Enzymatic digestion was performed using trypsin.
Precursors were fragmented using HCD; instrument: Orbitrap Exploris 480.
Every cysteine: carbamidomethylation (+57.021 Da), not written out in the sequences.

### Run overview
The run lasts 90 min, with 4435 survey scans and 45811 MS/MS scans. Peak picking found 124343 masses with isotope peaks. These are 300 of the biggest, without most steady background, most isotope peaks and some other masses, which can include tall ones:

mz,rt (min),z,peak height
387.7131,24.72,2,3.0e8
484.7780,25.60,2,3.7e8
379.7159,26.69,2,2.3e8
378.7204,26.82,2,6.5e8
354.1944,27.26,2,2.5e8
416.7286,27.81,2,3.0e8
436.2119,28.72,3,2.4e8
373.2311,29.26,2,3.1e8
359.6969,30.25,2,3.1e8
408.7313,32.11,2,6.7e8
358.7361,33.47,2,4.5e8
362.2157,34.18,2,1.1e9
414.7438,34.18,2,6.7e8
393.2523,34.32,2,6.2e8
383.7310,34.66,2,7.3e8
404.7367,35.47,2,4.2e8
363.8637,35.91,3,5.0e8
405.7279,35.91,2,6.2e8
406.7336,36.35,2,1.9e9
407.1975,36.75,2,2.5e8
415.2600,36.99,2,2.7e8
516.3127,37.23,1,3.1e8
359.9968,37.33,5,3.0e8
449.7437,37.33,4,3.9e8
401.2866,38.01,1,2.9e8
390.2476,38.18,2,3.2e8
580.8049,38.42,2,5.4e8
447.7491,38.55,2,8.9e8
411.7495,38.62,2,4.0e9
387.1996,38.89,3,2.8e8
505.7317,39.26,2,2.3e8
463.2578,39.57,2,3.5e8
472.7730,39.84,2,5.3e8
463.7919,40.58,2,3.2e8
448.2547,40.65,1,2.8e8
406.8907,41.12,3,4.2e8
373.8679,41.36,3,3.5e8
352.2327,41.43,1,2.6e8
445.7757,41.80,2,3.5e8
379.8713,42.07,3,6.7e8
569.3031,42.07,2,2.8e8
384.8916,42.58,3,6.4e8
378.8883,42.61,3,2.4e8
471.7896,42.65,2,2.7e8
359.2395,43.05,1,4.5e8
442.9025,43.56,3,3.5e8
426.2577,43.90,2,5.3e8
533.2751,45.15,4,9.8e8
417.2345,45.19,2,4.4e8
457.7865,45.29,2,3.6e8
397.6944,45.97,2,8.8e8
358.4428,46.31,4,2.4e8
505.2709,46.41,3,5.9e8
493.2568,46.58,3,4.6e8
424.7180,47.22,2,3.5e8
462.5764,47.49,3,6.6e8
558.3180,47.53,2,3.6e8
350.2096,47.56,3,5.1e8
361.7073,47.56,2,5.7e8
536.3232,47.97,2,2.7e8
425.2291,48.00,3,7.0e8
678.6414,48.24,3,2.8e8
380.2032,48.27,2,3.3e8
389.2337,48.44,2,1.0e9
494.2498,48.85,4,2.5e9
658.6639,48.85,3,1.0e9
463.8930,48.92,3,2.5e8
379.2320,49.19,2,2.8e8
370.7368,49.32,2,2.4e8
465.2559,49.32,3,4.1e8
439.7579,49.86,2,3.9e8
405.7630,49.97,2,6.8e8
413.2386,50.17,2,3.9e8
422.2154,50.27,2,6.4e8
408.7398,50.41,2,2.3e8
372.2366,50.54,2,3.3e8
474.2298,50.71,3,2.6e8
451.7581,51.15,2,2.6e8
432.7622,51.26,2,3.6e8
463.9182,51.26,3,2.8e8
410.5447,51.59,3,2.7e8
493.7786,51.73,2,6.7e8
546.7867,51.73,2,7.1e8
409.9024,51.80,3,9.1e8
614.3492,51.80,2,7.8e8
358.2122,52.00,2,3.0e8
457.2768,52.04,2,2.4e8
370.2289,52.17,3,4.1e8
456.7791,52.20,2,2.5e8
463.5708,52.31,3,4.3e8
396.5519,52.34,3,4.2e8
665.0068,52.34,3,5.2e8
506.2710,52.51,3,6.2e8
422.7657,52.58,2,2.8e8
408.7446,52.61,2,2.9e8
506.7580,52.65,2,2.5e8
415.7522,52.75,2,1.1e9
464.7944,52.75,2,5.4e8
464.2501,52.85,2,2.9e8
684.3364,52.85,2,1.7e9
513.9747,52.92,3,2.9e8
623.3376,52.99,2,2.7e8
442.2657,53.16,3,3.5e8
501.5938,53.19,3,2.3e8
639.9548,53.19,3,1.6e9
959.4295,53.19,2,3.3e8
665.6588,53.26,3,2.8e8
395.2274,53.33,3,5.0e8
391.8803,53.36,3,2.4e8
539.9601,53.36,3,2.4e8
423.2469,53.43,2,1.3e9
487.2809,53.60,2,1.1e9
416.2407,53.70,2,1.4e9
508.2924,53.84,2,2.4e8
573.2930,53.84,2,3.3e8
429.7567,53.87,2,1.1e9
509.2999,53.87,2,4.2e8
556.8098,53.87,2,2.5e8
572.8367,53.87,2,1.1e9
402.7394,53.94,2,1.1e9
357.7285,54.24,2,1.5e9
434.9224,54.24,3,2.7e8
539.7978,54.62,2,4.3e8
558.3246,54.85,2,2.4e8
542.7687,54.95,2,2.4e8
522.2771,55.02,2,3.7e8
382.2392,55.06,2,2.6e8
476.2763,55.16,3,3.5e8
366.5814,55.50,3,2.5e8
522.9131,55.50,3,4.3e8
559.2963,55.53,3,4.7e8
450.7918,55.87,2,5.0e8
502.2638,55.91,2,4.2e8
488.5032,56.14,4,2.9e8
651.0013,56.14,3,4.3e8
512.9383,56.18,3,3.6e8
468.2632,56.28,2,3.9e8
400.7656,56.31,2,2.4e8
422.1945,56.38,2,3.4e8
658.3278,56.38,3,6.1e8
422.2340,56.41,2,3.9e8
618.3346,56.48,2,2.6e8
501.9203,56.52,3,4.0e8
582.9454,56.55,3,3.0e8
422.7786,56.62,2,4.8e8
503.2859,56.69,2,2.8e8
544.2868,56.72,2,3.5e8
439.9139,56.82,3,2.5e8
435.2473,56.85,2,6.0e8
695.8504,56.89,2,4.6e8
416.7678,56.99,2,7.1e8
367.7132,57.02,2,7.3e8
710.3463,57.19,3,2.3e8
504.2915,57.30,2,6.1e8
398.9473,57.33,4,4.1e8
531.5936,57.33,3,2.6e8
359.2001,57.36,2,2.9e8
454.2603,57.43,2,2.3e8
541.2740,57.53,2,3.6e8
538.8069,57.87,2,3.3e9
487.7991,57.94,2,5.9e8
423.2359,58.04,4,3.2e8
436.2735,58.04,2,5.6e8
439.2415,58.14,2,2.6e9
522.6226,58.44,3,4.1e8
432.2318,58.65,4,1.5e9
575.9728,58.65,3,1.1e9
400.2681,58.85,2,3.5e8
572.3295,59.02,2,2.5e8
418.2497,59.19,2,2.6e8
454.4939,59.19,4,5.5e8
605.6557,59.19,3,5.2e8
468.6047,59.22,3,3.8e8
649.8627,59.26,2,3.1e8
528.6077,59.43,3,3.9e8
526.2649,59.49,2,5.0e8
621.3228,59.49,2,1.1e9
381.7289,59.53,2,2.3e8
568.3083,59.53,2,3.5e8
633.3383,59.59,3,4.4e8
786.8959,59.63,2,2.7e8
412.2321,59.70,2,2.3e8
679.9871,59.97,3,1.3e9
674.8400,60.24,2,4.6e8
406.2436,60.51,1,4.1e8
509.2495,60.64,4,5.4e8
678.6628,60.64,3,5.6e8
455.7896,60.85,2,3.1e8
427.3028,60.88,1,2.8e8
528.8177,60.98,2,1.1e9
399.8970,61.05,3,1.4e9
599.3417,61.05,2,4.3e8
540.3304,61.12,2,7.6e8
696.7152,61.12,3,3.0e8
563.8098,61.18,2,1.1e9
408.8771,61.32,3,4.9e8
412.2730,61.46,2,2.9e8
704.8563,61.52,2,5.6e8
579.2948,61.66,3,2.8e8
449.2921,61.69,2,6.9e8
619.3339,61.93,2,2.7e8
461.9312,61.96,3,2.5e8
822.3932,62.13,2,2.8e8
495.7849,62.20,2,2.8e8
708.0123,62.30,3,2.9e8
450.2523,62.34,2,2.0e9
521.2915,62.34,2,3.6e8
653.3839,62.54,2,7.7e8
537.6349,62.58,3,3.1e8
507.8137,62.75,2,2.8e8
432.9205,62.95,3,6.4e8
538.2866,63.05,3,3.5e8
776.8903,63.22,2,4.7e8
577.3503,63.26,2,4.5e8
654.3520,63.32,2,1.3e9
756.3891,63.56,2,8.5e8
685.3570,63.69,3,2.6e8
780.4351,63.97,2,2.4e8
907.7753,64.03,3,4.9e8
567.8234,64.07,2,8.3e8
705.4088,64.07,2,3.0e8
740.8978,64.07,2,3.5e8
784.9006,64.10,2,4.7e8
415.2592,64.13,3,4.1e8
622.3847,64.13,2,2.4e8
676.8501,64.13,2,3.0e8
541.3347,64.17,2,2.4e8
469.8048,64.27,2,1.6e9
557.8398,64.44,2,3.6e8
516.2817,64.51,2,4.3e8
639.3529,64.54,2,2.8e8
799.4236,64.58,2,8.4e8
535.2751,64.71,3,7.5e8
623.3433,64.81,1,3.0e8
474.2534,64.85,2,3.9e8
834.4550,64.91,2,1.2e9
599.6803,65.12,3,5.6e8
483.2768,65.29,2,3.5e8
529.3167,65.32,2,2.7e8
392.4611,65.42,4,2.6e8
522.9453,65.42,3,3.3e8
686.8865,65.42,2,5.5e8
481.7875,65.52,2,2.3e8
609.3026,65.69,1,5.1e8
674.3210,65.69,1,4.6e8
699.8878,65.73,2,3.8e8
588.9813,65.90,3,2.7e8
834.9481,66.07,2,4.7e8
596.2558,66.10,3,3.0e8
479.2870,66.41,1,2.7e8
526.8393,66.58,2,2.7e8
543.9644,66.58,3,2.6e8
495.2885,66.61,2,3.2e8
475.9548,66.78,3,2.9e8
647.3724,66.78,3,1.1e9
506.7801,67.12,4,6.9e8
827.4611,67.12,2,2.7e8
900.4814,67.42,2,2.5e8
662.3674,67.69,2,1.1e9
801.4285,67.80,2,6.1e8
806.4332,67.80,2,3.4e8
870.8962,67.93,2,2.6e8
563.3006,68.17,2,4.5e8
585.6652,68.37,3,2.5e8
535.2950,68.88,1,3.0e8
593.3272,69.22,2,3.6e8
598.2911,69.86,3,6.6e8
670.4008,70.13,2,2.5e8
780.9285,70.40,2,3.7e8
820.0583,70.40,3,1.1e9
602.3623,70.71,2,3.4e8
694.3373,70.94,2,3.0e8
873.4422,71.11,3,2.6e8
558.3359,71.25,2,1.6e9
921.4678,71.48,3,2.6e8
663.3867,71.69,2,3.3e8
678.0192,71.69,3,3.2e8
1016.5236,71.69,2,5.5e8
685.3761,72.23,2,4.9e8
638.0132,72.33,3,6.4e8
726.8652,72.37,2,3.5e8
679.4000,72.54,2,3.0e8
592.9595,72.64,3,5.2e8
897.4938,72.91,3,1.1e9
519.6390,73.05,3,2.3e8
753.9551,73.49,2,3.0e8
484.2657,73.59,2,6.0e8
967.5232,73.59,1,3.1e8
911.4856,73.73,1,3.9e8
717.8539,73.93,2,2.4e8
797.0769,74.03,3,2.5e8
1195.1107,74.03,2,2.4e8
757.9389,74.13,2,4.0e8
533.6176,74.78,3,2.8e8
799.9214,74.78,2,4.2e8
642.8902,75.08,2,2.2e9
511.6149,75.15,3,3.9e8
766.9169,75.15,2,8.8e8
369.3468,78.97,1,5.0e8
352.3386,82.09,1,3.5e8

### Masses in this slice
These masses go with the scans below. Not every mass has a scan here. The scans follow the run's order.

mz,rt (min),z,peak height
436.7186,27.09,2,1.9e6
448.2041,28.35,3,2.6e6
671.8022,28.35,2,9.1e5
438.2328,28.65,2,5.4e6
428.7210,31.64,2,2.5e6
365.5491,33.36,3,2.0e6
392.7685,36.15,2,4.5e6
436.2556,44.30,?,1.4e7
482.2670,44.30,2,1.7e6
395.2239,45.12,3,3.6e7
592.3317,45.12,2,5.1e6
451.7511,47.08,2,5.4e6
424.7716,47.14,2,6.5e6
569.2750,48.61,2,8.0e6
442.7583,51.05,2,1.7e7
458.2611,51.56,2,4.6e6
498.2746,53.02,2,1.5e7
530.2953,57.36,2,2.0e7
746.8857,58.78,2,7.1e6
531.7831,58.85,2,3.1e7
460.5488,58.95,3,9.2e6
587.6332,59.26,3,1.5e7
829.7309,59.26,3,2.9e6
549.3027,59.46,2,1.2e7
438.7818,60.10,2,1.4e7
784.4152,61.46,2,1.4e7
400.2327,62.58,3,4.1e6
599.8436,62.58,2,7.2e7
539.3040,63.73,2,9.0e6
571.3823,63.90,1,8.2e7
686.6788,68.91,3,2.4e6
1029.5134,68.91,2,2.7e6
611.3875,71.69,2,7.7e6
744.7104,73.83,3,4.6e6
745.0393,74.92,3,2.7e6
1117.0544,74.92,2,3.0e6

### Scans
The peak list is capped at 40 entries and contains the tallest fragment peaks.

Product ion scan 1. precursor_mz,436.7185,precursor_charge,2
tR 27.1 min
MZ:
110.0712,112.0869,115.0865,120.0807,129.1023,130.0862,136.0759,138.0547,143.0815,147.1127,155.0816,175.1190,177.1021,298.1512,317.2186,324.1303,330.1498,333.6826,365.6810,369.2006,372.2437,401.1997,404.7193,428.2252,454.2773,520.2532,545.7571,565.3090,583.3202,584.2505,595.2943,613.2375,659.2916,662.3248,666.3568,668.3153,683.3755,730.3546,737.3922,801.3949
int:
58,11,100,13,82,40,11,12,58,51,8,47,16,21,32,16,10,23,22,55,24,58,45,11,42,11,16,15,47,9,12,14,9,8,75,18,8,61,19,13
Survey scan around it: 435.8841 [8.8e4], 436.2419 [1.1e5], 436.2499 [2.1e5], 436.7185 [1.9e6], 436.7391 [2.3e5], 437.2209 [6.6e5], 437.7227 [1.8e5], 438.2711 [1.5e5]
Fragment annotation: 147.1127 is y1 | 317.2186 is y3 | 454.2773 is y4 | 583.3202 is y5 | 730.3546 is y6 | 365.6810 is y6(2+) | 801.3949 is y7 | 401.1997 is y7(2+) | 143.0815 is b2 | 613.2375 is b6 | 129.1023 is y1-H2O | 130.0862 is y1-NH3 | 565.3090 is y5-H2O | 666.3568 is y6-CH4SO | 333.6826 is y6-CH4SO(2+) | 737.3922 is y7-CH4SO | 369.2006 is y7-CH4SO(2+) | 662.3248 is b7-CH4SO | 115.0865 is a2 | 404.7193 is prec-CH4SO(2+) | 324.1303 is int. EHG | 110.0712 is H immonium
Candidate: AAM(+15.99)EHGLK (prob. 99%)

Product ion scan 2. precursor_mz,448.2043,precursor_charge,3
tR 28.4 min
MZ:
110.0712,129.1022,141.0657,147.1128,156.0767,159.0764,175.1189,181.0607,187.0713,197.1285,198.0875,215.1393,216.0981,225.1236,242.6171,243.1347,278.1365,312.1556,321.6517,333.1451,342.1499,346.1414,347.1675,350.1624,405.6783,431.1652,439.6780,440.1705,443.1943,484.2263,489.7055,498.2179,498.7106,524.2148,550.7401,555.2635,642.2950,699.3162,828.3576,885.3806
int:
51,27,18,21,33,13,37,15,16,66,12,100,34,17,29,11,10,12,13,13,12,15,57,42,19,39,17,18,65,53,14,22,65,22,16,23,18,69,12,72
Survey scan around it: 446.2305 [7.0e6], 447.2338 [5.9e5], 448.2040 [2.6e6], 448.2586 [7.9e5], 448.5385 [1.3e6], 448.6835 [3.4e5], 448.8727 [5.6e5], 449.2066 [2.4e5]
Fragment annotation: 175.1189 is y1 | 347.1675 is y3 | 484.2263 is y4 | 242.6171 is y4(2+) | 555.2635 is y5 | 278.1365 is y5(2+) | 642.2950 is y6 | 321.6517 is y6(2+) | 699.3162 is y7 | 350.1624 is y7(2+) | 828.3576 is y8 | 885.3806 is y9 | 443.1943 is y9(2+) | 550.7401 is y11(2+) | 243.1347 is b2 | 405.6783 is y8-H2O(2+) | 498.7106 is y10-NH3(2+) | 225.1236 is b2-H2O | 312.1556 is b3-H2O | 498.2179 is b5-NH3 | 215.1393 is a2 | 141.0657 is int. SA-H2O | 159.0764 is int. SA | 187.0713 is int. GE | 198.0875 is int. SQ-H2O | 216.0981 is int. SQ | 110.0712 is H immonium
Candidate: ELSQGEGSAHGDR (prob. 99%)

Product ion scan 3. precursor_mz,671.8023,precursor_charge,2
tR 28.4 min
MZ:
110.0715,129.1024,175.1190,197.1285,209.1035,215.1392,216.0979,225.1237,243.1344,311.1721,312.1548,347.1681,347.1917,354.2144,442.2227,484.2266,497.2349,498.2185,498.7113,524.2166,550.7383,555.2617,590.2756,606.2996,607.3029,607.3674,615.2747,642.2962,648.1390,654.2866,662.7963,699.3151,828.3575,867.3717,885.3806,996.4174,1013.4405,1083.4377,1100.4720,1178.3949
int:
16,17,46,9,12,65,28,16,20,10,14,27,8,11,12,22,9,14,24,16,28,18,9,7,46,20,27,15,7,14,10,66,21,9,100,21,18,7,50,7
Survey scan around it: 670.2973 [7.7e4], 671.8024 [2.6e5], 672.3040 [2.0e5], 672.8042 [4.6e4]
The same neutral mass as scan 2, in a different charge state and at about the same time. The peaks in common include that scan's y3, y4, y5, y6, y7, y8, y9 and y11(2+).
Fragment annotation: 175.1190 is y1 | 347.1681 is y3 | 484.2266 is y4 | 555.2617 is y5 | 642.2962 is y6 | 699.3151 is y7 | 828.3575 is y8 | 885.3806 is y9 | 1013.4405 is y10 | 1100.4720 is y11 | 550.7383 is y11(2+) | 243.1344 is b2 | 867.3717 is y9-H2O | 996.4174 is y10-NH3 | 498.7113 is y10-NH3(2+) | 1083.4377 is y11-NH3 | 225.1237 is b2-H2O | 312.1548 is b3-H2O | 497.2349 is b5-H2O | 498.2185 is b5-NH3 | 215.1392 is a2 | 662.7963 is prec-H2O(2+) | 209.1035 is int. AH | 216.0979 is int. SQ | 110.0715 is H immonium
Candidate: ELSQGEGSAHGDR (prob. 99%)

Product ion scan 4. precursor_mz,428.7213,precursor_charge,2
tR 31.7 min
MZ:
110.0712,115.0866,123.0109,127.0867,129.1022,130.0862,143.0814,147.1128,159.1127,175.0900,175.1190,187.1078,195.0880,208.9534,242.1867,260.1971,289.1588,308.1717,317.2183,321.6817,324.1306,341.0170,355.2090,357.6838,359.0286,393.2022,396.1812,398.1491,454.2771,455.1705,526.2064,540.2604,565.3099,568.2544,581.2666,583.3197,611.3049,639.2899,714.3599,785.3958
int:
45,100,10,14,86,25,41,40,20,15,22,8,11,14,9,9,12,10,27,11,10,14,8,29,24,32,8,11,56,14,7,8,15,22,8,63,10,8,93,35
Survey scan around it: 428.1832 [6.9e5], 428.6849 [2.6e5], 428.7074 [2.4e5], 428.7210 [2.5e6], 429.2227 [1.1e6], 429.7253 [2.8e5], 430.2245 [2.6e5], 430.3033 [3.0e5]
Against scan 1, the neutral mass is about 15.99 Da lighter. Shared peaks include scan 1's b2, y1, y3, y4 and y5. Shifted by that mass, divided by the ion's charge: that scan's y6 to 714.3599, y6(2+) to 357.6838, y7 to 785.3958, y7(2+) to 393.2022.
Fragment annotation: 147.1128 is y1 | 260.1971 is y2 | 317.2183 is y3 | 454.2771 is y4 | 583.3197 is y5 | 714.3599 is y6 | 357.6838 is y6(2+) | 785.3958 is y7 | 393.2022 is y7(2+) | 143.0814 is b2 | 129.1022 is y1-H2O | 130.0862 is y1-NH3 | 242.1867 is y2-H2O | 565.3099 is y5-H2O | 115.0866 is a2 | 195.0880 is int. HG | 308.1717 is int. HGL | 324.1306 is int. EHG | 398.1491 is int. MEH | 455.1705 is int. MEHG | 110.0712 is H immonium
Candidate: AAMEHGLK (prob. 99%)

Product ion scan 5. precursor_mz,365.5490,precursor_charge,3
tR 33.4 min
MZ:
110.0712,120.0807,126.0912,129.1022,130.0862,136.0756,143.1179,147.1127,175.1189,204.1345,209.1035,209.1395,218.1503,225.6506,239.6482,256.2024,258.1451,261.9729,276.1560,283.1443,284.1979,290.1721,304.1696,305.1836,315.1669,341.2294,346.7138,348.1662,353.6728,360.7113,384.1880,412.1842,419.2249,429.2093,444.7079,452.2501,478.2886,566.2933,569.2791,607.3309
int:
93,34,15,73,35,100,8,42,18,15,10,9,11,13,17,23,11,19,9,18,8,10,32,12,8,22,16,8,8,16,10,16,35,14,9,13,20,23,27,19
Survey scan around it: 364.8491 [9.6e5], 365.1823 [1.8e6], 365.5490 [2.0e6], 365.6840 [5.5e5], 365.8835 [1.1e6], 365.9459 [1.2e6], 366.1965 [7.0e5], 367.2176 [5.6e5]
Fragment annotation: 147.1127 is y1 | 276.1560 is y2 | 341.2294 is b3 | 478.2886 is b4 | 239.6482 is b4(2+) | 607.3309 is b5 | 304.1696 is b5(2+) | 360.7113 is b6(2+) | 129.1022 is y1-H2O | 130.0862 is y1-NH3 | 258.1451 is y2-H2O | 110.0712 is H immonium
Candidate: RIAHEIVEK (prob. 99%)

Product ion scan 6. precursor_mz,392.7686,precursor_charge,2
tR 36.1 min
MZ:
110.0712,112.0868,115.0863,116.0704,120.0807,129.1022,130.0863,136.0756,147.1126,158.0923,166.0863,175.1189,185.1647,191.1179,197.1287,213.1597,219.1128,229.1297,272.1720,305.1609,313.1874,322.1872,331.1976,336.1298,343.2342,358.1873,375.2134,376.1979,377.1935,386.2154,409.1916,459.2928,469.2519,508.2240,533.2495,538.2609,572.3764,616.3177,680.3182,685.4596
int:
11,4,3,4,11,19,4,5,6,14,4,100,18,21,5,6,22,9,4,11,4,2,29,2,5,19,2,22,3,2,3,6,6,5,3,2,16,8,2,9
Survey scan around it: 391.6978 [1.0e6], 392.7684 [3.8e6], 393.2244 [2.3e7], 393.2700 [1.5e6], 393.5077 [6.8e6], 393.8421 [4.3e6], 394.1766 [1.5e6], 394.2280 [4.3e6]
Fragment annotation: 147.1126 is y1 | 331.1976 is y3 | 459.2928 is y4 | 572.3764 is y5 | 685.4596 is y6 | 343.2342 is y6(2+) | 213.1597 is b2 | 129.1022 is y1-H2O | 130.0863 is y1-NH3 | 313.1874 is y3-H2O | 185.1647 is a2
Candidate: VLLKPSK (prob. 98%)

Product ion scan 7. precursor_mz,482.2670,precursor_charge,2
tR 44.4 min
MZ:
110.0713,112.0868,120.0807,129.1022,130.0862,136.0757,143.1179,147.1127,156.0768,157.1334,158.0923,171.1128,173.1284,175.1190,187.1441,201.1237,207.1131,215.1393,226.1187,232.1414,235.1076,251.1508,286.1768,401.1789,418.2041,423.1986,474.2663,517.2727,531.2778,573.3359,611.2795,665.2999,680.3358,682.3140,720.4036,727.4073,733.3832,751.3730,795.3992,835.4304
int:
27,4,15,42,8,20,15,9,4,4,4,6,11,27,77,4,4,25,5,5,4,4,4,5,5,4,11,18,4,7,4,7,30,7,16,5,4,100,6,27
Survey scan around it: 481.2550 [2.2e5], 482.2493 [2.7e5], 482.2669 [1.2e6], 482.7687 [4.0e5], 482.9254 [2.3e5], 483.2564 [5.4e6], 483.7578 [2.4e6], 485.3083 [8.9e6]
Fragment annotation: 175.1190 is y1 | 474.2663 is y4 | 573.3359 is y5 | 720.4036 is y6 | 835.4304 is y7 | 158.0923 is y1-NH3 | 226.1187 is b2-H2O | 112.0868 is R-NH3 immonium | 120.0807 is F immonium
Candidate: KDFVGIER (prob. 99%)

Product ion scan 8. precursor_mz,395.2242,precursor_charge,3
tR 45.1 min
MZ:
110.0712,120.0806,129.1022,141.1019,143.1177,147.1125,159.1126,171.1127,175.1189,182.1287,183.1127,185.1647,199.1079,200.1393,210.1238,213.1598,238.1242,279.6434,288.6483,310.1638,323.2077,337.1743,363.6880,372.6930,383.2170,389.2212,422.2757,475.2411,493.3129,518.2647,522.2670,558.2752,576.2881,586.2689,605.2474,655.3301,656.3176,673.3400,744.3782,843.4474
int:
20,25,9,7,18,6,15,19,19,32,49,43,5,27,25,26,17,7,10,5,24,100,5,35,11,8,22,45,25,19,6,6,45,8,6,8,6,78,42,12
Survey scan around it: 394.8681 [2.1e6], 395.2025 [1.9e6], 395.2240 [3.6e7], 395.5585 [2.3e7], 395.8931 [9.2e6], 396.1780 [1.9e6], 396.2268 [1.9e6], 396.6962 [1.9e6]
Fragment annotation: 175.1189 is y1 | 475.2411 is y3 | 238.1242 is y3(2+) | 576.2881 is y4 | 288.6483 is y4(2+) | 673.3400 is y5 | 337.1743 is y5(2+) | 744.3782 is y6 | 372.6930 is y6(2+) | 843.4474 is y7 | 558.2752 is y4-H2O | 279.6434 is y4-H2O(2+) | 655.3301 is y5-H2O | 656.3176 is y5-NH3 | 363.6880 is y6-H2O(2+) | 210.1238 is b2-H2O | 323.2077 is b3-H2O | 422.2757 is b4-H2O | 493.3129 is b5-H2O | 200.1393 is a2 | 389.2212 is prec-H2O(3+) | 143.1177 is int. VA-CO | 171.1127 is int. VA | 185.1647 is int. VI-CO | 199.1079 is int. PT | 213.1598 is int. VI | 110.0712 is H immonium
Candidate: QVIVAPTHYR (prob. 99%)

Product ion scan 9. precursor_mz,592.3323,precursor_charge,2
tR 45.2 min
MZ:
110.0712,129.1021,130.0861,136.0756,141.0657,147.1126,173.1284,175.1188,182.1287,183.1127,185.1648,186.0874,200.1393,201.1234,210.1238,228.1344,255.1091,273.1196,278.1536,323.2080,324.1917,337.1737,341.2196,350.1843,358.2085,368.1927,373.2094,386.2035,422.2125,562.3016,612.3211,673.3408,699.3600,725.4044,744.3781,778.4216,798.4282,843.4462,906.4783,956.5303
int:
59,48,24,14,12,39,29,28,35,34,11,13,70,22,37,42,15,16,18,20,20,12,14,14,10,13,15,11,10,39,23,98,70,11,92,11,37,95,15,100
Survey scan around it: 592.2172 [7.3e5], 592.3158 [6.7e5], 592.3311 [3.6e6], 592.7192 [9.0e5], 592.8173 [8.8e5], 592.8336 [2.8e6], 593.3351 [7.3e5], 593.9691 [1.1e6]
The same neutral mass as scan 8, at another charge and at about the same time. Shared peaks include that scan's y1, y5, y5(2+), y6 and y7.
Fragment annotation: 175.1188 is y1 | 673.3408 is y5 | 337.1737 is y5(2+) | 744.3781 is y6 | 843.4462 is y7 | 956.5303 is y8 | 228.1344 is b2 | 341.2196 is b3 | 210.1238 is b2-H2O | 323.2080 is b3-H2O | 324.1917 is b3-NH3 | 200.1393 is a2 | 110.0712 is H immonium | 136.0756 is Y immonium
Candidate: QVIVAPTHYR (prob. 99%)

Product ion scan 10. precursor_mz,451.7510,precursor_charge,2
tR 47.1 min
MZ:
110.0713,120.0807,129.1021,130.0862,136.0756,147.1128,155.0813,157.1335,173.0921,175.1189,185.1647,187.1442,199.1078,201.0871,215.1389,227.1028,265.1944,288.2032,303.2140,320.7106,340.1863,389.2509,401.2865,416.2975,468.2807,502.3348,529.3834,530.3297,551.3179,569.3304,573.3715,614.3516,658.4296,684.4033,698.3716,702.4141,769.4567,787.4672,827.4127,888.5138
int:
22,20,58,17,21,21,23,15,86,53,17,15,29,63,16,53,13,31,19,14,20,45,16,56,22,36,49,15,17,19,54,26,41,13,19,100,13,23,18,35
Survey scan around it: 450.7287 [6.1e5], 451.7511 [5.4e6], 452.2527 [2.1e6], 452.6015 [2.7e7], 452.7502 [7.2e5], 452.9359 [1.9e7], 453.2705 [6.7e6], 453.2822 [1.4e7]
Fragment annotation: 175.1189 is y1 | 288.2032 is y2 | 389.2509 is y3 | 502.3348 is y4 | 573.3715 is y5 | 702.4141 is y6 | 201.0871 is b2 | 684.4033 is y6-H2O | 173.0921 is a2
Candidate: AEEAITLR (prob. 99%)
Apparently also in the isolation window: KPELTEELIRK, charge 3, m/z 452.60; its peaks: 147.1128 is y1 | 303.2140 is y2 | 416.2975 is y3 | 468.2807 is b4 | 529.3834 is y4 | 569.3304 is b5 | 658.4296 is y5 | 698.3716 is b6 | 787.4672 is y6 | 827.4127 is b7 | 888.5138 is y7

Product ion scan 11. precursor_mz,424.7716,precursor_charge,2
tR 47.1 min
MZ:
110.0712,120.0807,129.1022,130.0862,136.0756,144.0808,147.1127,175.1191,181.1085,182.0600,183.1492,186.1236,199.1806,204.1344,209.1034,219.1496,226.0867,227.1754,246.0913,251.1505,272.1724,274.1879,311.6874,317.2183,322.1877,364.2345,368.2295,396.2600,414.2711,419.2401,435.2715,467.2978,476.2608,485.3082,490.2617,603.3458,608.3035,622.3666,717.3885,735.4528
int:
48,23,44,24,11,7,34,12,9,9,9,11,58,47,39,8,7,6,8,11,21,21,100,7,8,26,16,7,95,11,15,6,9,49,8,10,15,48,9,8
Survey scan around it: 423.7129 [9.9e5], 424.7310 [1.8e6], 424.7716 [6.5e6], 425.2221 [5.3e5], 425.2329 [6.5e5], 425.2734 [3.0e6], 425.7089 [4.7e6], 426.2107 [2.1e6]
Fragment annotation: 147.1127 is y1 | 204.1344 is y2 | 317.2183 is y3 | 414.2711 is y4 | 485.3082 is y5 | 622.3666 is y6 | 311.6874 is y6(2+) | 735.4528 is y7 | 368.2295 is y7(2+) | 227.1754 is b2 | 364.2345 is b3 | 435.2715 is b4 | 129.1022 is y1-H2O | 130.0862 is y1-NH3 | 186.1236 is y2-H2O | 396.2600 is y4-H2O | 199.1806 is a2 | 181.1085 is int. HA-CO | 209.1034 is int. HA | 251.1505 is int. IH | 322.1877 is int. IHA | 419.2401 is int. IHAP | 110.0712 is H immonium
Candidate: IIHAPIGK (prob. 99%)

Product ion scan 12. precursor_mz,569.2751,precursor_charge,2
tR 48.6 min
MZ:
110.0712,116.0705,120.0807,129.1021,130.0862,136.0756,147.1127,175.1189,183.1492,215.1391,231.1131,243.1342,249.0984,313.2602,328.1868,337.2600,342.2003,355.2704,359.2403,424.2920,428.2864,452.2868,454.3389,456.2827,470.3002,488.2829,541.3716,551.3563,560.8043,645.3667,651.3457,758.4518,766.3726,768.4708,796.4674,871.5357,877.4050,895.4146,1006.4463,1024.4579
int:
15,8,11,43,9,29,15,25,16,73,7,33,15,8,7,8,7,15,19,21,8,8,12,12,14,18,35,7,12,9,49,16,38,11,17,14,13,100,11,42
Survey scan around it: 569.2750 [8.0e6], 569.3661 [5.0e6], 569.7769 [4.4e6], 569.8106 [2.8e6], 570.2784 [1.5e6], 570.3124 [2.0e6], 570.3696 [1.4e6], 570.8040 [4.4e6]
Fragment annotation: 175.1189 is y1 | 359.2403 is y3 | 488.2829 is y4 | 651.3457 is y5 | 766.3726 is y6 | 895.4146 is y7 | 1024.4579 is y8 | 243.1342 is b2 | 877.4050 is y7-H2O | 1006.4463 is y8-H2O | 215.1391 is a2 | 136.0756 is Y immonium
Candidate: LEEDYEAIR (prob. 99%)

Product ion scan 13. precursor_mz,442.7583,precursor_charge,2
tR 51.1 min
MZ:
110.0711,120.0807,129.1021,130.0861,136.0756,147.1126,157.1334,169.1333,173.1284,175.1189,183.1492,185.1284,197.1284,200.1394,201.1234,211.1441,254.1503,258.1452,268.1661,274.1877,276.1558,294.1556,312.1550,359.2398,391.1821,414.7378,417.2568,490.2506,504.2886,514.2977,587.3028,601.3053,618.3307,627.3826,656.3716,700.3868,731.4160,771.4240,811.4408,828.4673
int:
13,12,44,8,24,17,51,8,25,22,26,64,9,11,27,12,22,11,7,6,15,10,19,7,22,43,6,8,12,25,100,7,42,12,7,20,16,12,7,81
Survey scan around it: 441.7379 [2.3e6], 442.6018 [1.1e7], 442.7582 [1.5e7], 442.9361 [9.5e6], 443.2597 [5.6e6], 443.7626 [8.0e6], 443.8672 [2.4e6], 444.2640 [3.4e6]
Fragment annotation: 147.1126 is y1 | 276.1558 is y2 | 391.1821 is y3 | 490.2506 is y4 | 587.3028 is y5 | 294.1556 is y5(2+) | 700.3868 is y6 | 771.4240 is y7 | 185.1284 is b2 | 129.1021 is y1-H2O | 130.0861 is y1-NH3 | 258.1452 is y2-H2O | 157.1334 is a2 | 312.1550 is int. PVD
Candidate: IAIPVDEK (prob. 99%)

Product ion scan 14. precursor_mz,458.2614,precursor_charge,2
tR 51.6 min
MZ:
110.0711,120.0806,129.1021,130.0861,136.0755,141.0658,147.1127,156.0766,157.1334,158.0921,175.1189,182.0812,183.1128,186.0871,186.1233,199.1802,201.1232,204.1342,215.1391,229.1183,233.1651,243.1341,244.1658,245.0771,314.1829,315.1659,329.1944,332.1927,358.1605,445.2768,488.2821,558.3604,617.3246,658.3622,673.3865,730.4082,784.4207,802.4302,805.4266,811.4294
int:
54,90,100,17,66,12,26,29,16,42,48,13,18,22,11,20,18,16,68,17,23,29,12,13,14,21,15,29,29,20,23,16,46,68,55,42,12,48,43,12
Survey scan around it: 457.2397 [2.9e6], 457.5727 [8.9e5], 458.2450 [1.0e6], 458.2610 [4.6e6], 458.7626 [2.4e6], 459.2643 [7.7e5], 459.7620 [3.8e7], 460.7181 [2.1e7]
Fragment annotation: 147.1127 is y1 | 204.1342 is y2 | 332.1927 is y3 | 445.2768 is y4 | 558.3604 is y5 | 673.3865 is y6 | 802.4302 is y7 | 243.1341 is b2 | 358.1605 is b3 | 129.1021 is y1-H2O | 130.0861 is y1-NH3 | 186.1233 is y2-H2O | 314.1829 is y3-H2O | 315.1659 is y3-NH3 | 784.4207 is y7-H2O | 215.1391 is a2
Candidate: IEDLLQGK (prob. 99%)

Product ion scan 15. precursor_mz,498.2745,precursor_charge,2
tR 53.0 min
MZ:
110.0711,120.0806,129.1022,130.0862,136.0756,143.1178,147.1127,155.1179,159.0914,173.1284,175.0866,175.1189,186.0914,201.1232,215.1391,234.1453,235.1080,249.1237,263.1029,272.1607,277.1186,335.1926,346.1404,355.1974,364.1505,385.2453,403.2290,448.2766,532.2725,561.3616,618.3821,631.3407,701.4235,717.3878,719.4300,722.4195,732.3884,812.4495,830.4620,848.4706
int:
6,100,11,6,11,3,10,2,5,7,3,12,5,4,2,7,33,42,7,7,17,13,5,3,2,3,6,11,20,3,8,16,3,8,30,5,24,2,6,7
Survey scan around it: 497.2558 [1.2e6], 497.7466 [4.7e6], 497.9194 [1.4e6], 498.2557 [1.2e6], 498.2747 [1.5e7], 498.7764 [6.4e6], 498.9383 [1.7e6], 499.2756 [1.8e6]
Fragment annotation: 147.1127 is y1 | 234.1453 is y2 | 335.1926 is y3 | 448.2766 is y4 | 561.3616 is y5 | 618.3821 is y6 | 719.4300 is y7 | 848.4706 is y8 | 277.1186 is b2 | 129.1022 is y1-H2O | 130.0862 is y1-NH3 | 701.4235 is y7-H2O | 830.4620 is y8-H2O | 249.1237 is a2 | 215.1391 is int. LT | 272.1607 is int. TGI | 385.2453 is int. TGIL | 120.0806 is F immonium
Candidate: FETGILTSK (prob. 99%)

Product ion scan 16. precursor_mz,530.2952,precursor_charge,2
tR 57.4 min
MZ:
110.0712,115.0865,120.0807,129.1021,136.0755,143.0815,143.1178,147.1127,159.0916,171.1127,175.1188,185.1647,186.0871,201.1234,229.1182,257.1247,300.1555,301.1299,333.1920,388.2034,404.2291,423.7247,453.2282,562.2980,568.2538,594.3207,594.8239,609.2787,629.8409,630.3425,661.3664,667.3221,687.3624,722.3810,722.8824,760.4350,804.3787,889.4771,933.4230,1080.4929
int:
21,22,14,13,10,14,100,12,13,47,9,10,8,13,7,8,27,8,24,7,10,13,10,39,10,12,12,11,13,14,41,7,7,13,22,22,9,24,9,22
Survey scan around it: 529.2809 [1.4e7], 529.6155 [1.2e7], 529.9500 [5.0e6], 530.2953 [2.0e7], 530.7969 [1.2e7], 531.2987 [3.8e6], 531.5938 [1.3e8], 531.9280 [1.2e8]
Fragment annotation: 147.1127 is y1 | 333.1920 is y2 | 404.2291 is y3 | 562.2980 is y5 | 661.3664 is y6 | 760.4350 is y7 | 889.4771 is y8 | 171.1127 is b2 | 300.1555 is b3 | 129.1021 is y1-H2O | 143.1178 is a2 | 201.1234 is int. EV-CO | 229.1182 is int. EV | 159.0916 is W immonium
Candidate: GIEVVGTAWK (prob. 99%)

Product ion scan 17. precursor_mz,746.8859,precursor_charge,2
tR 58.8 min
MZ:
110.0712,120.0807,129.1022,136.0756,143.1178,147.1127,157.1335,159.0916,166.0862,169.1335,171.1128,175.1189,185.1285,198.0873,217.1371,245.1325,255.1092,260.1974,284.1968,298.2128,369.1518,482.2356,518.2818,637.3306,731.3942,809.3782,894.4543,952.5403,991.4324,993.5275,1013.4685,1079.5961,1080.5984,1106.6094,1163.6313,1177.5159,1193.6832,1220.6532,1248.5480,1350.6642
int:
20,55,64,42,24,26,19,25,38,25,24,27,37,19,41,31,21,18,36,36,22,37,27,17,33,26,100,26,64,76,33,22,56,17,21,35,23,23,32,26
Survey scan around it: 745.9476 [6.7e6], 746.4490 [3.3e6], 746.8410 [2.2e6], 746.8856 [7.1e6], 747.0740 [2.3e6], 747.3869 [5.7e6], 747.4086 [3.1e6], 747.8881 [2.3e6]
Fragment annotation: 147.1127 is y1 | 260.1974 is y2 | 518.2818 is y4 | 731.3942 is y6 | 894.4543 is y7 | 993.5275 is y8 | 1106.6094 is y9 | 1163.6313 is y10 | 1220.6532 is y11 | 129.1022 is y1-H2O | 198.0873 is b3-H2O | 255.1092 is b4-H2O | 369.1518 is b6-H2O | 482.2356 is b7-H2O | 136.0756 is Y immonium
Candidate: GGTGGGLVYNVEELK (prob. 99%)

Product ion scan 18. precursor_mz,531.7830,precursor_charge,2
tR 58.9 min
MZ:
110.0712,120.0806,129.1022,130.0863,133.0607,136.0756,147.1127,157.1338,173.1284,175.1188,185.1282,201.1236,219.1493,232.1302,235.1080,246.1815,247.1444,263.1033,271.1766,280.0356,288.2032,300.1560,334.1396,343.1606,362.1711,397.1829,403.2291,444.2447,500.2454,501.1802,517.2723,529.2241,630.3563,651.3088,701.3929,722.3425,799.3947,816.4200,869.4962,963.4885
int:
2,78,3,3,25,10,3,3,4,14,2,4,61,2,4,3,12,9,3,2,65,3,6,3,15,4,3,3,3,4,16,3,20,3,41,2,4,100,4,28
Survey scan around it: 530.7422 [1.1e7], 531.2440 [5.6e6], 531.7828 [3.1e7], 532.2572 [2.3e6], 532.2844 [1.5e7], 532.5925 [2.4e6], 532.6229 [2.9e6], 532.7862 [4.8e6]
Fragment annotation: 175.1188 is y1 | 288.2032 is y2 | 403.2291 is y3 | 517.2723 is y4 | 630.3563 is y5 | 701.3929 is y6 | 816.4200 is y7 | 963.4885 is y8 | 247.1444 is b2 | 362.1711 is b3 | 271.1766 is y2-NH3 | 500.2454 is y4-NH3 | 799.3947 is y7-NH3 | 219.1493 is a2 | 157.1338 is int. AL-CO | 185.1282 is int. AL | 235.1080 is int. FD-CO | 263.1033 is int. FD | 300.1560 is int. DAL | 334.1396 is int. FDA | 343.1606 is int. LND | 120.0806 is F immonium
Candidate: VFDALNDIR (prob. 99%)

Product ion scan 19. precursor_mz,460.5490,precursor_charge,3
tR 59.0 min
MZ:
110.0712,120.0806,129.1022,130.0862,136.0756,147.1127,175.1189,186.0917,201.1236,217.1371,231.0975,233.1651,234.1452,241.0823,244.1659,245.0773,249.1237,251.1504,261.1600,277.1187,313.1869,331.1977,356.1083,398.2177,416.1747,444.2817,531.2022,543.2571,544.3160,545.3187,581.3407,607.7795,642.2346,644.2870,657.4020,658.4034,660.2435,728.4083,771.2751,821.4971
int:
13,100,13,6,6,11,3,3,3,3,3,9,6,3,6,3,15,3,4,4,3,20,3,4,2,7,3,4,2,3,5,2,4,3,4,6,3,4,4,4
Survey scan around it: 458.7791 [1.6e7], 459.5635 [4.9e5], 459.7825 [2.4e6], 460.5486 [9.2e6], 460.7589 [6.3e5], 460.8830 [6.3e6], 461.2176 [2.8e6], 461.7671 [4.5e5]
Fragment annotation: 147.1127 is y1 | 234.1452 is y2 | 331.1977 is y3 | 444.2817 is y4 | 581.3407 is y5 | 728.4083 is y6 | 277.1187 is b2 | 129.1022 is y1-H2O | 130.0862 is y1-NH3 | 313.1869 is y3-H2O | 543.2571 is y9-H2O(2+) | 607.7795 is y10-H2O(2+) | 249.1237 is a2 | 245.0773 is int. ED | 251.1504 is int. HL | 398.2177 is int. FHL | 416.1747 is int. MFH | 531.2022 is int. DMFH | 110.0712 is H immonium | 120.0806 is F immonium
Candidate: FEEDMFHLPSK (prob. 99%)

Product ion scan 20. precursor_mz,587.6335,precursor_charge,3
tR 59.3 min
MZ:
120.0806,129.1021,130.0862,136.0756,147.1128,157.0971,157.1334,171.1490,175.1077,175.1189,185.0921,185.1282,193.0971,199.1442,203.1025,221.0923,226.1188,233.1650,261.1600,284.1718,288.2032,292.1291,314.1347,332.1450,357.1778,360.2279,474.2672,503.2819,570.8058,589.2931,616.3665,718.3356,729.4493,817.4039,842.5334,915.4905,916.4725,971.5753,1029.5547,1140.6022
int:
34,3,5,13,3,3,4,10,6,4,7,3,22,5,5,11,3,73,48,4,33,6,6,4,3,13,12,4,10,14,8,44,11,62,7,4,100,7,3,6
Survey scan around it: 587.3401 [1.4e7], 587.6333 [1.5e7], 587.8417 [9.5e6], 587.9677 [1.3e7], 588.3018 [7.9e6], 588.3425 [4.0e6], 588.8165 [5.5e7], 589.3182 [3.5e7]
Fragment annotation: 147.1128 is y1 | 284.1718 is y2 | 915.4905 is y7 | 1140.6022 is y9 | 570.8058 is y9(2+) | 221.0923 is b2 | 292.1291 is b3 | 718.3356 is b7 | 129.1021 is y1-H2O | 130.0862 is y1-NH3 | 193.0971 is a2 | 314.1347 is int. SEP | 120.0806 is F immonium | 136.0756 is Y immonium
Candidate: GYALSEPQEIEFIHK (prob. 99%)
Apparently also in the isolation window: TTEIILDQIK, charge 2, m/z 587.34; its peaks: 203.1025 is b2 | 332.1450 is b3 | 503.2819 is y4 | 616.3665 is y5 | 729.4493 is y6 | 842.5334 is y7 | 971.5753 is y8

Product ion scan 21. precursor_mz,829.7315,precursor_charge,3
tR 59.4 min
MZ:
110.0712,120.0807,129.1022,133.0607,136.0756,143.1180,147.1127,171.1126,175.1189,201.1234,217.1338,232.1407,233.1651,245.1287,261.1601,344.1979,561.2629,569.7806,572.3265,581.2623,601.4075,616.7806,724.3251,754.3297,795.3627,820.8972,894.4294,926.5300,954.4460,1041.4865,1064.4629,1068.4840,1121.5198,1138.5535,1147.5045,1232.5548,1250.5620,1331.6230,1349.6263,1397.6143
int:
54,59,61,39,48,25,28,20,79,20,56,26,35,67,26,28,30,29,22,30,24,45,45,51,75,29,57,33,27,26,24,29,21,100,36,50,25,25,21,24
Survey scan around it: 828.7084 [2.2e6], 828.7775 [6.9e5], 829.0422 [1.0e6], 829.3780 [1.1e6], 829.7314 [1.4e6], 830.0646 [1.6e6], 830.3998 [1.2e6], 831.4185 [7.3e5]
Fragment annotation: 147.1127 is y1 | 561.2629 is y5 | 724.3251 is y6 | 795.3627 is y7 | 894.4294 is y8 | 1138.5535 is y10 | 569.7806 is y10(2+) | 1064.4629 is b11 | 1250.5620 is b13 | 1349.6263 is b14 | 129.1022 is y1-H2O | 1121.5198 is y10-NH3 | 1232.5548 is b13-H2O | 616.7806 is b13-H2O(2+) | 1331.6230 is b14-H2O | 143.1180 is int. AV-CO | 171.1126 is int. AV | 201.1234 is int. TV | 217.1338 is int. PF-CO | 245.1287 is int. PF | 344.1979 is int. VPF | 110.0712 is H immonium | 120.0807 is F immonium | 136.0756 is Y immonium
Candidate: APDEAVAHGDTVSVPFVAYDQNGK (prob. 90%)

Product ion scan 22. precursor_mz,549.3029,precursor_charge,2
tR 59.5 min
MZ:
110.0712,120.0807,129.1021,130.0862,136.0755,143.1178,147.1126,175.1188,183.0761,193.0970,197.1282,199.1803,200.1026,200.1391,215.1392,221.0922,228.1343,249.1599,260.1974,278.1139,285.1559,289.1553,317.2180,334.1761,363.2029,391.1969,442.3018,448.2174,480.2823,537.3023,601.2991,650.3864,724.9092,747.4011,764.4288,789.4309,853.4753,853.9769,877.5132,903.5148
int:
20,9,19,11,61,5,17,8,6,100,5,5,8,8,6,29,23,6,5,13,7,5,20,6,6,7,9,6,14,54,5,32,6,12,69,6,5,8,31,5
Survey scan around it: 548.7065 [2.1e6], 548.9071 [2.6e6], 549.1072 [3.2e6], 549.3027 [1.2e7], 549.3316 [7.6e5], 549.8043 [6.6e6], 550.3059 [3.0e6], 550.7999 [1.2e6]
Fragment annotation: 147.1126 is y1 | 260.1974 is y2 | 317.2180 is y3 | 480.2823 is y4 | 537.3023 is y5 | 650.3864 is y6 | 764.4288 is y7 | 877.5132 is y8 | 221.0922 is b2 | 334.1761 is b3 | 448.2174 is b4 | 129.1021 is y1-H2O | 130.0862 is y1-NH3 | 747.4011 is y7-NH3 | 601.2991 is b6-NH3 | 193.0970 is a2 | 200.1391 is int. IN-CO | 228.1343 is int. IN | 278.1139 is int. GYG | 285.1559 is int. NIG | 391.1969 is int. YIN | 136.0755 is Y immonium
Candidate: GYINIGYGLK (prob. 99%)

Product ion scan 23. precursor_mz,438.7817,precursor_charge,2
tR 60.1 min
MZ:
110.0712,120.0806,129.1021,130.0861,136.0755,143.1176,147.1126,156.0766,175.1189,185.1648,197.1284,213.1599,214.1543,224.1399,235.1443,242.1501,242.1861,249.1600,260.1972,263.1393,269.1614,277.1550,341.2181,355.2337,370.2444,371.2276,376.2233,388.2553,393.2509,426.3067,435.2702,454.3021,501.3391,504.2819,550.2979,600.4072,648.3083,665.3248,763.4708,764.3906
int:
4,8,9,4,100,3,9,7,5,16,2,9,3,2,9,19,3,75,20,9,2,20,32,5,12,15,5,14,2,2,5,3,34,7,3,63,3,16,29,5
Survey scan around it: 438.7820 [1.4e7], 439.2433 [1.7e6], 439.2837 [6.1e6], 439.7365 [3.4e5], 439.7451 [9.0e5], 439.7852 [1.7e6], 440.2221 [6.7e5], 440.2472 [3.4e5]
Fragment annotation: 147.1126 is y1 | 260.1972 is y2 | 388.2553 is y3 | 501.3391 is y4 | 600.4072 is y5 | 763.4708 is y6 | 277.1550 is b2 | 376.2233 is b3 | 129.1021 is y1-H2O | 130.0861 is y1-NH3 | 242.1861 is y2-H2O | 370.2444 is y3-H2O | 371.2276 is y3-NH3 | 249.1600 is a2 | 185.1648 is int. VL-CO | 213.1599 is int. VL | 214.1543 is int. LQ-CO | 235.1443 is int. YV-CO | 242.1501 is int. LQ | 263.1393 is int. YV | 341.2181 is int. VLQ | 355.2337 is int. LQL | 454.3021 is int. VLQL | 504.2819 is int. YVLQ | 136.0755 is Y immonium
Candidate: LYVLQLK (prob. 98%)

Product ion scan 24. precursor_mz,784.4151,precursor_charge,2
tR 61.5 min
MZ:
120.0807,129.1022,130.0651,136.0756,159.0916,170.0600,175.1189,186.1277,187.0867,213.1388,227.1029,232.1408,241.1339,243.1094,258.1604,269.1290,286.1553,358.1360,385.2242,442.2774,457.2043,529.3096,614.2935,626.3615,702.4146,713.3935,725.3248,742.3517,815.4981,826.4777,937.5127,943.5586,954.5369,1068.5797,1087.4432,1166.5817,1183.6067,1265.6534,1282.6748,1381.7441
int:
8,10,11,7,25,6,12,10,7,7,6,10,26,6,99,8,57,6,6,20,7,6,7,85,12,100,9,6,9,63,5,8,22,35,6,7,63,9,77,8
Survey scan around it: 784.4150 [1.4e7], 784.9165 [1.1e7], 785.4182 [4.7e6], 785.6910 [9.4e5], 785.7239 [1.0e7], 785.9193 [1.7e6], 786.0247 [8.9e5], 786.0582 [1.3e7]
Fragment annotation: 175.1189 is y1 | 232.1408 is y2 | 442.2774 is y4 | 529.3096 is y5 | 626.3615 is y6 | 713.3935 is y7 | 826.4777 is y8 | 954.5369 is y9 | 1068.5797 is y10 | 1183.6067 is y11 | 1282.6748 is y12 | 1381.7441 is y13 | 286.1553 is b2 | 385.2242 is b3 | 614.2935 is b5 | 742.3517 is b6 | 937.5127 is y9-NH3 | 1166.5817 is y11-NH3 | 1265.6534 is y12-NH3 | 725.3248 is b6-NH3 | 258.1604 is a2 | 243.1094 is int. NQ | 358.1360 is int. DNQ | 457.2043 is int. VDNQ | 159.0916 is W immonium
Candidate: WVVDNQLSPSPLGR (prob. 99%)

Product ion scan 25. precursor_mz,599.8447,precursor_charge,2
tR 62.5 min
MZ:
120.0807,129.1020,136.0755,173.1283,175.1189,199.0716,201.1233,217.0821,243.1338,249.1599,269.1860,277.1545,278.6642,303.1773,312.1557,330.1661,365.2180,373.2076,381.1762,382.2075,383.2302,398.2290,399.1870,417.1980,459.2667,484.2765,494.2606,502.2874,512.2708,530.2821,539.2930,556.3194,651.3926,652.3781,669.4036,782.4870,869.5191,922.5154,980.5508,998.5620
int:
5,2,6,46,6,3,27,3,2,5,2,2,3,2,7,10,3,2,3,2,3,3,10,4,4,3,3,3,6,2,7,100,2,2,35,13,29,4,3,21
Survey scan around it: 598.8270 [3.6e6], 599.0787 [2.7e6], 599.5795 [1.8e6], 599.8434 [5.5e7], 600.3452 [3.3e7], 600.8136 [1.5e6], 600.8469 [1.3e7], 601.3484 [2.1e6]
Fragment annotation: 175.1189 is y1 | 303.1773 is y2 | 459.2667 is y4 | 556.3194 is y5 | 278.6642 is y5(2+) | 669.4036 is y6 | 782.4870 is y7 | 869.5191 is y8 | 998.5620 is y9 | 201.1233 is b2 | 330.1661 is b3 | 417.1980 is b4 | 530.2821 is b5 | 539.2930 is y5-NH3 | 652.3781 is y6-NH3 | 383.2302 is y7-NH3(2+) | 980.5508 is y9-H2O | 312.1557 is b3-H2O | 399.1870 is b4-H2O | 512.2708 is b5-H2O | 173.1283 is a2 | 502.2874 is a5 | 199.0716 is int. ES-H2O | 217.0821 is int. ES | 243.1338 is int. LE | 382.2075 is int. PGVQ
Candidate: SLESLLPGVQR (prob. 99%)

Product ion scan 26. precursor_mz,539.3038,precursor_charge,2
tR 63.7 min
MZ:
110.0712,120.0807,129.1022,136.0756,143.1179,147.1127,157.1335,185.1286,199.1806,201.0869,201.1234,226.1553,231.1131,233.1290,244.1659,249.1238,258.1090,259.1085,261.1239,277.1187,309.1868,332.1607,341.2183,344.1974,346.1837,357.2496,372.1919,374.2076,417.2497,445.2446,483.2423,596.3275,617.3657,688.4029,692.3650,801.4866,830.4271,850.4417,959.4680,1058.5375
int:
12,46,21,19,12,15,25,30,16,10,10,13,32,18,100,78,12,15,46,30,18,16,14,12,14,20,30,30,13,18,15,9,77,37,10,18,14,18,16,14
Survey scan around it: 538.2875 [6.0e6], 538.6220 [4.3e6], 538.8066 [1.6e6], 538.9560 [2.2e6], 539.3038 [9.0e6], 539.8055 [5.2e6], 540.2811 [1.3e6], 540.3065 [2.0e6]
Fragment annotation: 147.1127 is y1 | 244.1659 is y2 | 357.2496 is y3 | 617.3657 is y5 | 309.1868 is y5(2+) | 688.4029 is y6 | 801.4866 is y7 | 277.1187 is b2 | 129.1022 is y1-H2O | 226.1553 is y2-H2O | 259.1085 is b2-H2O | 372.1919 is b3-H2O | 249.1238 is a2 | 157.1335 is int. LA-CO | 185.1286 is int. LA | 233.1290 is int. PY-CO | 261.1239 is int. PY | 332.1607 is int. APY | 374.2076 is int. PYL | 445.2446 is int. LAPY | 120.0807 is F immonium | 136.0756 is Y immonium
Candidate: EFLAPYLPK (prob. 99%)

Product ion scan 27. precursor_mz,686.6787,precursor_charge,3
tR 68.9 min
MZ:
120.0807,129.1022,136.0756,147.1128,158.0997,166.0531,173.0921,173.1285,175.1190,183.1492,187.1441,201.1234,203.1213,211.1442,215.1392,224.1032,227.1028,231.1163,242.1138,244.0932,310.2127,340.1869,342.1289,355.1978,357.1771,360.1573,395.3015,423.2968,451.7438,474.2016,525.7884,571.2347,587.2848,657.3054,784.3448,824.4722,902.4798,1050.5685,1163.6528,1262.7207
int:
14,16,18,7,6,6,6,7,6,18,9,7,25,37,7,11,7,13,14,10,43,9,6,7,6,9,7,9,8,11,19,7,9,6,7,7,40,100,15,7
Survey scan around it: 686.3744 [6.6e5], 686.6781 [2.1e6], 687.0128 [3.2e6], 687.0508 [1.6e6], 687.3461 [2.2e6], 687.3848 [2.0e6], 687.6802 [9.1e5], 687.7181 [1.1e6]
Fragment annotation: 147.1128 is y1 | 902.4798 is y7 | 451.7438 is y7(2+) | 173.0921 is b2 | 129.1022 is y1-H2O | 242.1138 is b3-H2O | 355.1978 is b4-H2O
Candidate: ATSIPEDTQNVPLEMWVK (prob. 60%)
Apparently also in the isolation window: MVENIPLVIPEVNSHVLR, charge 3, m/z 687.05; its peaks: 175.1190 is y1 | 231.1163 is b2 | 360.1573 is b3 | 474.2016 is b4 | 587.2848 is b5 | 824.4722 is y7 | 1050.5685 is y9 | 1163.6528 is y10 | 1262.7207 is y11

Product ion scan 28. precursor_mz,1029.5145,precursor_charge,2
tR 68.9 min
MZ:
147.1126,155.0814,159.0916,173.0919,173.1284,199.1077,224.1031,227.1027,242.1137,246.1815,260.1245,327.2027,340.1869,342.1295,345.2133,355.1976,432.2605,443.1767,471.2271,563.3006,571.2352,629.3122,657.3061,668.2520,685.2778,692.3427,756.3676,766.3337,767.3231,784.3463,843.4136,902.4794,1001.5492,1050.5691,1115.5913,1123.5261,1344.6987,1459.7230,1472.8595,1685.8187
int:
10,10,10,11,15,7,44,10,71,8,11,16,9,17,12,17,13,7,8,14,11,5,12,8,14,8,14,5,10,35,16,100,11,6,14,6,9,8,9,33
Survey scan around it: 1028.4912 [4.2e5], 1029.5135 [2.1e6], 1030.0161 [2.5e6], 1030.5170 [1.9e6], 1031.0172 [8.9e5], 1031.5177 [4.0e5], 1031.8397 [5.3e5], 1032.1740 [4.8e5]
Fragment annotation: 147.1126 is y1 | 246.1815 is y2 | 432.2605 is y3 | 563.3006 is y4 | 692.3427 is y5 | 902.4794 is y7 | 1001.5492 is y8 | 1115.5913 is y9 | 1344.6987 is y11 | 1459.7230 is y12 | 1685.8187 is y14 | 843.4136 is y14(2+) | 173.0919 is b2 | 260.1245 is b3 | 155.0814 is b2-H2O | 242.1137 is b3-H2O | 355.1976 is b4-H2O | 199.1077 is int. PE-CO | 227.1027 is int. PE | 340.1869 is int. IPE | 342.1295 is int. PED | 443.1767 is int. PEDT | 471.2271 is int. PLEM | 571.2352 is int. PEDTQ | 657.3061 is int. PLEMW | 685.2778 is int. PEDTQN | 159.0916 is W immonium
Candidate: ATSIPEDTQNVPLEMWVK (prob. 99%)

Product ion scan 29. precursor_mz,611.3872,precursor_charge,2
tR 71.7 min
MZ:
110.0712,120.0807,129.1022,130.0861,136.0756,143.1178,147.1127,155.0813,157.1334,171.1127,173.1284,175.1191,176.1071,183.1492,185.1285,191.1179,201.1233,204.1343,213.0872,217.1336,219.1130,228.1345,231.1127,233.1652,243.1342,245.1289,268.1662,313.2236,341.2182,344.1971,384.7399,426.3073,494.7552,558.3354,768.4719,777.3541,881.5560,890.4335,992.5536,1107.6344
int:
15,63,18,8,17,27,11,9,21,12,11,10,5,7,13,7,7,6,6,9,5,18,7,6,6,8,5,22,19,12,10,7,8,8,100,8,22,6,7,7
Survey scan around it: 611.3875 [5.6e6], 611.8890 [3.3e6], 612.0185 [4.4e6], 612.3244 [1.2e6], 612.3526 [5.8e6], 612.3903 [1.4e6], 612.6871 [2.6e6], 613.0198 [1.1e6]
Fragment annotation: 175.1191 is y1 | 558.3354 is y6 | 768.4719 is y8 | 384.7399 is y8(2+) | 881.5560 is y9 | 171.1127 is b2 | 228.1345 is b3 | 341.2182 is b4 | 143.1178 is a2 | 313.2236 is a4 | 268.1662 is int. PLG
Candidate: GLGIIPLGGLGVR (prob. 95%)

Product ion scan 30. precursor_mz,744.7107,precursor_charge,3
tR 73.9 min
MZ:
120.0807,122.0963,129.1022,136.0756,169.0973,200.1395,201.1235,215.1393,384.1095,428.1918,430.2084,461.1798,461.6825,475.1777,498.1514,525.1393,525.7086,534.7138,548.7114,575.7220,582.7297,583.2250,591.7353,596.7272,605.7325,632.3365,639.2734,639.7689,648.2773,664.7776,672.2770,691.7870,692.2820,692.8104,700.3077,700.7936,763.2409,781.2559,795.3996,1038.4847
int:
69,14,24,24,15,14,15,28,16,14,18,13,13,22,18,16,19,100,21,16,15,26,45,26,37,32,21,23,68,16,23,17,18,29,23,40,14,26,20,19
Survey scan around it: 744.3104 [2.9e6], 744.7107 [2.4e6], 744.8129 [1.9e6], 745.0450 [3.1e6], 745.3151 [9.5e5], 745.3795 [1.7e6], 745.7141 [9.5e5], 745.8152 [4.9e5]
Fragment annotation: 632.3365 is y6 | 795.3996 is y7 | 1038.4847 is y9 | 201.1235 is b2 | 136.0756 is Y immonium
Candidate: SLGNGVDPLEVIDQYGADTLR (prob. 60%)

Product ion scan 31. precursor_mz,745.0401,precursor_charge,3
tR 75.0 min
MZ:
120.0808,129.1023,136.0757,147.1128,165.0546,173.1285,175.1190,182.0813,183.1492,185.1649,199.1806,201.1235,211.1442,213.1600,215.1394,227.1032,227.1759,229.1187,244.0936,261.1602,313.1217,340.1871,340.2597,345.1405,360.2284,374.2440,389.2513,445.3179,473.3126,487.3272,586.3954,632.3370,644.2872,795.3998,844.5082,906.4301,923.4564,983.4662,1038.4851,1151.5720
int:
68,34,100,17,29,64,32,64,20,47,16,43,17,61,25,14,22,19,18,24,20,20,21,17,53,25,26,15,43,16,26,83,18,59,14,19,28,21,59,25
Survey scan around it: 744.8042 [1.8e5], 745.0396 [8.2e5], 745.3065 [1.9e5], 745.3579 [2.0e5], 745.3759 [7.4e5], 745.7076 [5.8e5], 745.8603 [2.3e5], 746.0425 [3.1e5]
Fragment annotation: 175.1190 is y1 | 389.2513 is y3 | 632.3370 is y6 | 795.3998 is y7 | 923.4564 is y8 | 1038.4851 is y9 | 1151.5720 is y10 | 201.1235 is b2 | 644.2872 is b7 | 983.4662 is b10 | 906.4301 is y8-NH3 | 173.1285 is a2 | 183.1492 is int. PL-CO | 185.1649 is int. VI-CO | 211.1442 is int. PL | 213.1600 is int. VI | 215.1394 is int. TL | 229.1187 is int. EV | 244.0936 is int. DQ | 340.1871 is int. PLE | 345.1405 is int. GADT | 136.0757 is Y immonium
Candidate: SLGN(+0.98)GVDPLEVIDQYGADTLR (prob. 90%)

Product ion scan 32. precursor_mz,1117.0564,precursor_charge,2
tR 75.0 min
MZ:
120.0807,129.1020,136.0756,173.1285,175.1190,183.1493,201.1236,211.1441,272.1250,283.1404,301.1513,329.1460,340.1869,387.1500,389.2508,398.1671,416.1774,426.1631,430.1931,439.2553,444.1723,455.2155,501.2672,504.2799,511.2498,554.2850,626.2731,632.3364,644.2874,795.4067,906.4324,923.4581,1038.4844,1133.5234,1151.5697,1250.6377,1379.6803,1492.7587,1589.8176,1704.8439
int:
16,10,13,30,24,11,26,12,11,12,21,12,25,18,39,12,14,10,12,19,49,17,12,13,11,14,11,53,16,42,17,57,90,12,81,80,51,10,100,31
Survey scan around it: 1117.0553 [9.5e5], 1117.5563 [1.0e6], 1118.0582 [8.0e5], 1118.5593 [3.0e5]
The same neutral mass as scan 31, in a different charge state and at about the same time. The peaks in common include scan 31's b7, y1, y3, y6, y7, y8, y9 and y10.
Fragment annotation: 175.1190 is y1 | 389.2508 is y3 | 504.2799 is y4 | 632.3364 is y6 | 795.4067 is y7 | 923.4581 is y8 | 1038.4844 is y9 | 1151.5697 is y10 | 1250.6377 is y11 | 1379.6803 is y12 | 1492.7587 is y13 | 1589.8176 is y14 | 1704.8439 is y15 | 201.1236 is b2 | 430.1931 is b5 | 644.2874 is b7 | 906.4324 is y8-NH3 | 511.2498 is b6-H2O | 626.2731 is b7-H2O | 173.1285 is a2 | 183.1493 is int. PL-CO | 211.1441 is int. PL | 272.1250 is int. N(+0.98)GV | 329.1460 is int. GN(+0.98)GV | 340.1869 is int. PLE | 387.1500 is int. N(+0.98)GVD | 439.2553 is int. PLEV | 455.2155 is int. DPLE | 136.0756 is Y immonium
Candidate: SLGN(+0.98)GVDPLEVIDQYGADTLR (prob. 95%)

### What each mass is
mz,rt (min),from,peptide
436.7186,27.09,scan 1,AAM(+15.99)EHGLK
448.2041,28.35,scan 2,ELSQGEGSAHGDR
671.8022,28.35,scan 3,ELSQGEGSAHGDR
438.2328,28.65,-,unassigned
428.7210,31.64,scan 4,AAMEHGLK
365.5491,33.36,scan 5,RIAHEIVEK
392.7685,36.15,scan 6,VLLKPSK
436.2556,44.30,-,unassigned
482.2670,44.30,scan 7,KDFVGIER
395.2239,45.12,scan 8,QVIVAPTHYR
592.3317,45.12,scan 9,QVIVAPTHYR
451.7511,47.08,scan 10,AEEAITLR
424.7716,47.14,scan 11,IIHAPIGK
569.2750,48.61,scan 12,LEEDYEAIR
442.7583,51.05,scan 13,IAIPVDEK
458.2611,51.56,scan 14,IEDLLQGK
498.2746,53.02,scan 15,FETGILTSK
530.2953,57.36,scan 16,GIEVVGTAWK
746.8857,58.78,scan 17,GGTGGGLVYNVEELK
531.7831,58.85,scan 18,VFDALNDIR
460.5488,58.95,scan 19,FEEDMFHLPSK
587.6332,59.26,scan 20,GYALSEPQEIEFIHK
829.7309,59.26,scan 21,APDEAVAHGDTVSVPFVAYDQNGK
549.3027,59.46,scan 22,GYINIGYGLK
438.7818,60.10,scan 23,LYVLQLK
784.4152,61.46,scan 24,WVVDNQLSPSPLGR
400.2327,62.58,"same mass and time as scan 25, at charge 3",SLESLLPGVQR
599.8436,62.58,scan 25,SLESLLPGVQR
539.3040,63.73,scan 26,EFLAPYLPK
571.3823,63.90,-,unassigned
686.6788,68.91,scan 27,ATSIPEDTQNVPLEMWVK (uncertain)
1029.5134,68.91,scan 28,ATSIPEDTQNVPLEMWVK
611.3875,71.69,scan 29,GLGIIPLGGLGVR
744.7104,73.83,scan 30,SLGNGVDPLEVIDQYGADTLR (uncertain)
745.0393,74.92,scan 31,SLGN(+0.98)GVDPLEVIDQYGADTLR
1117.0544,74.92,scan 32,SLGN(+0.98)GVDPLEVIDQYGADTLR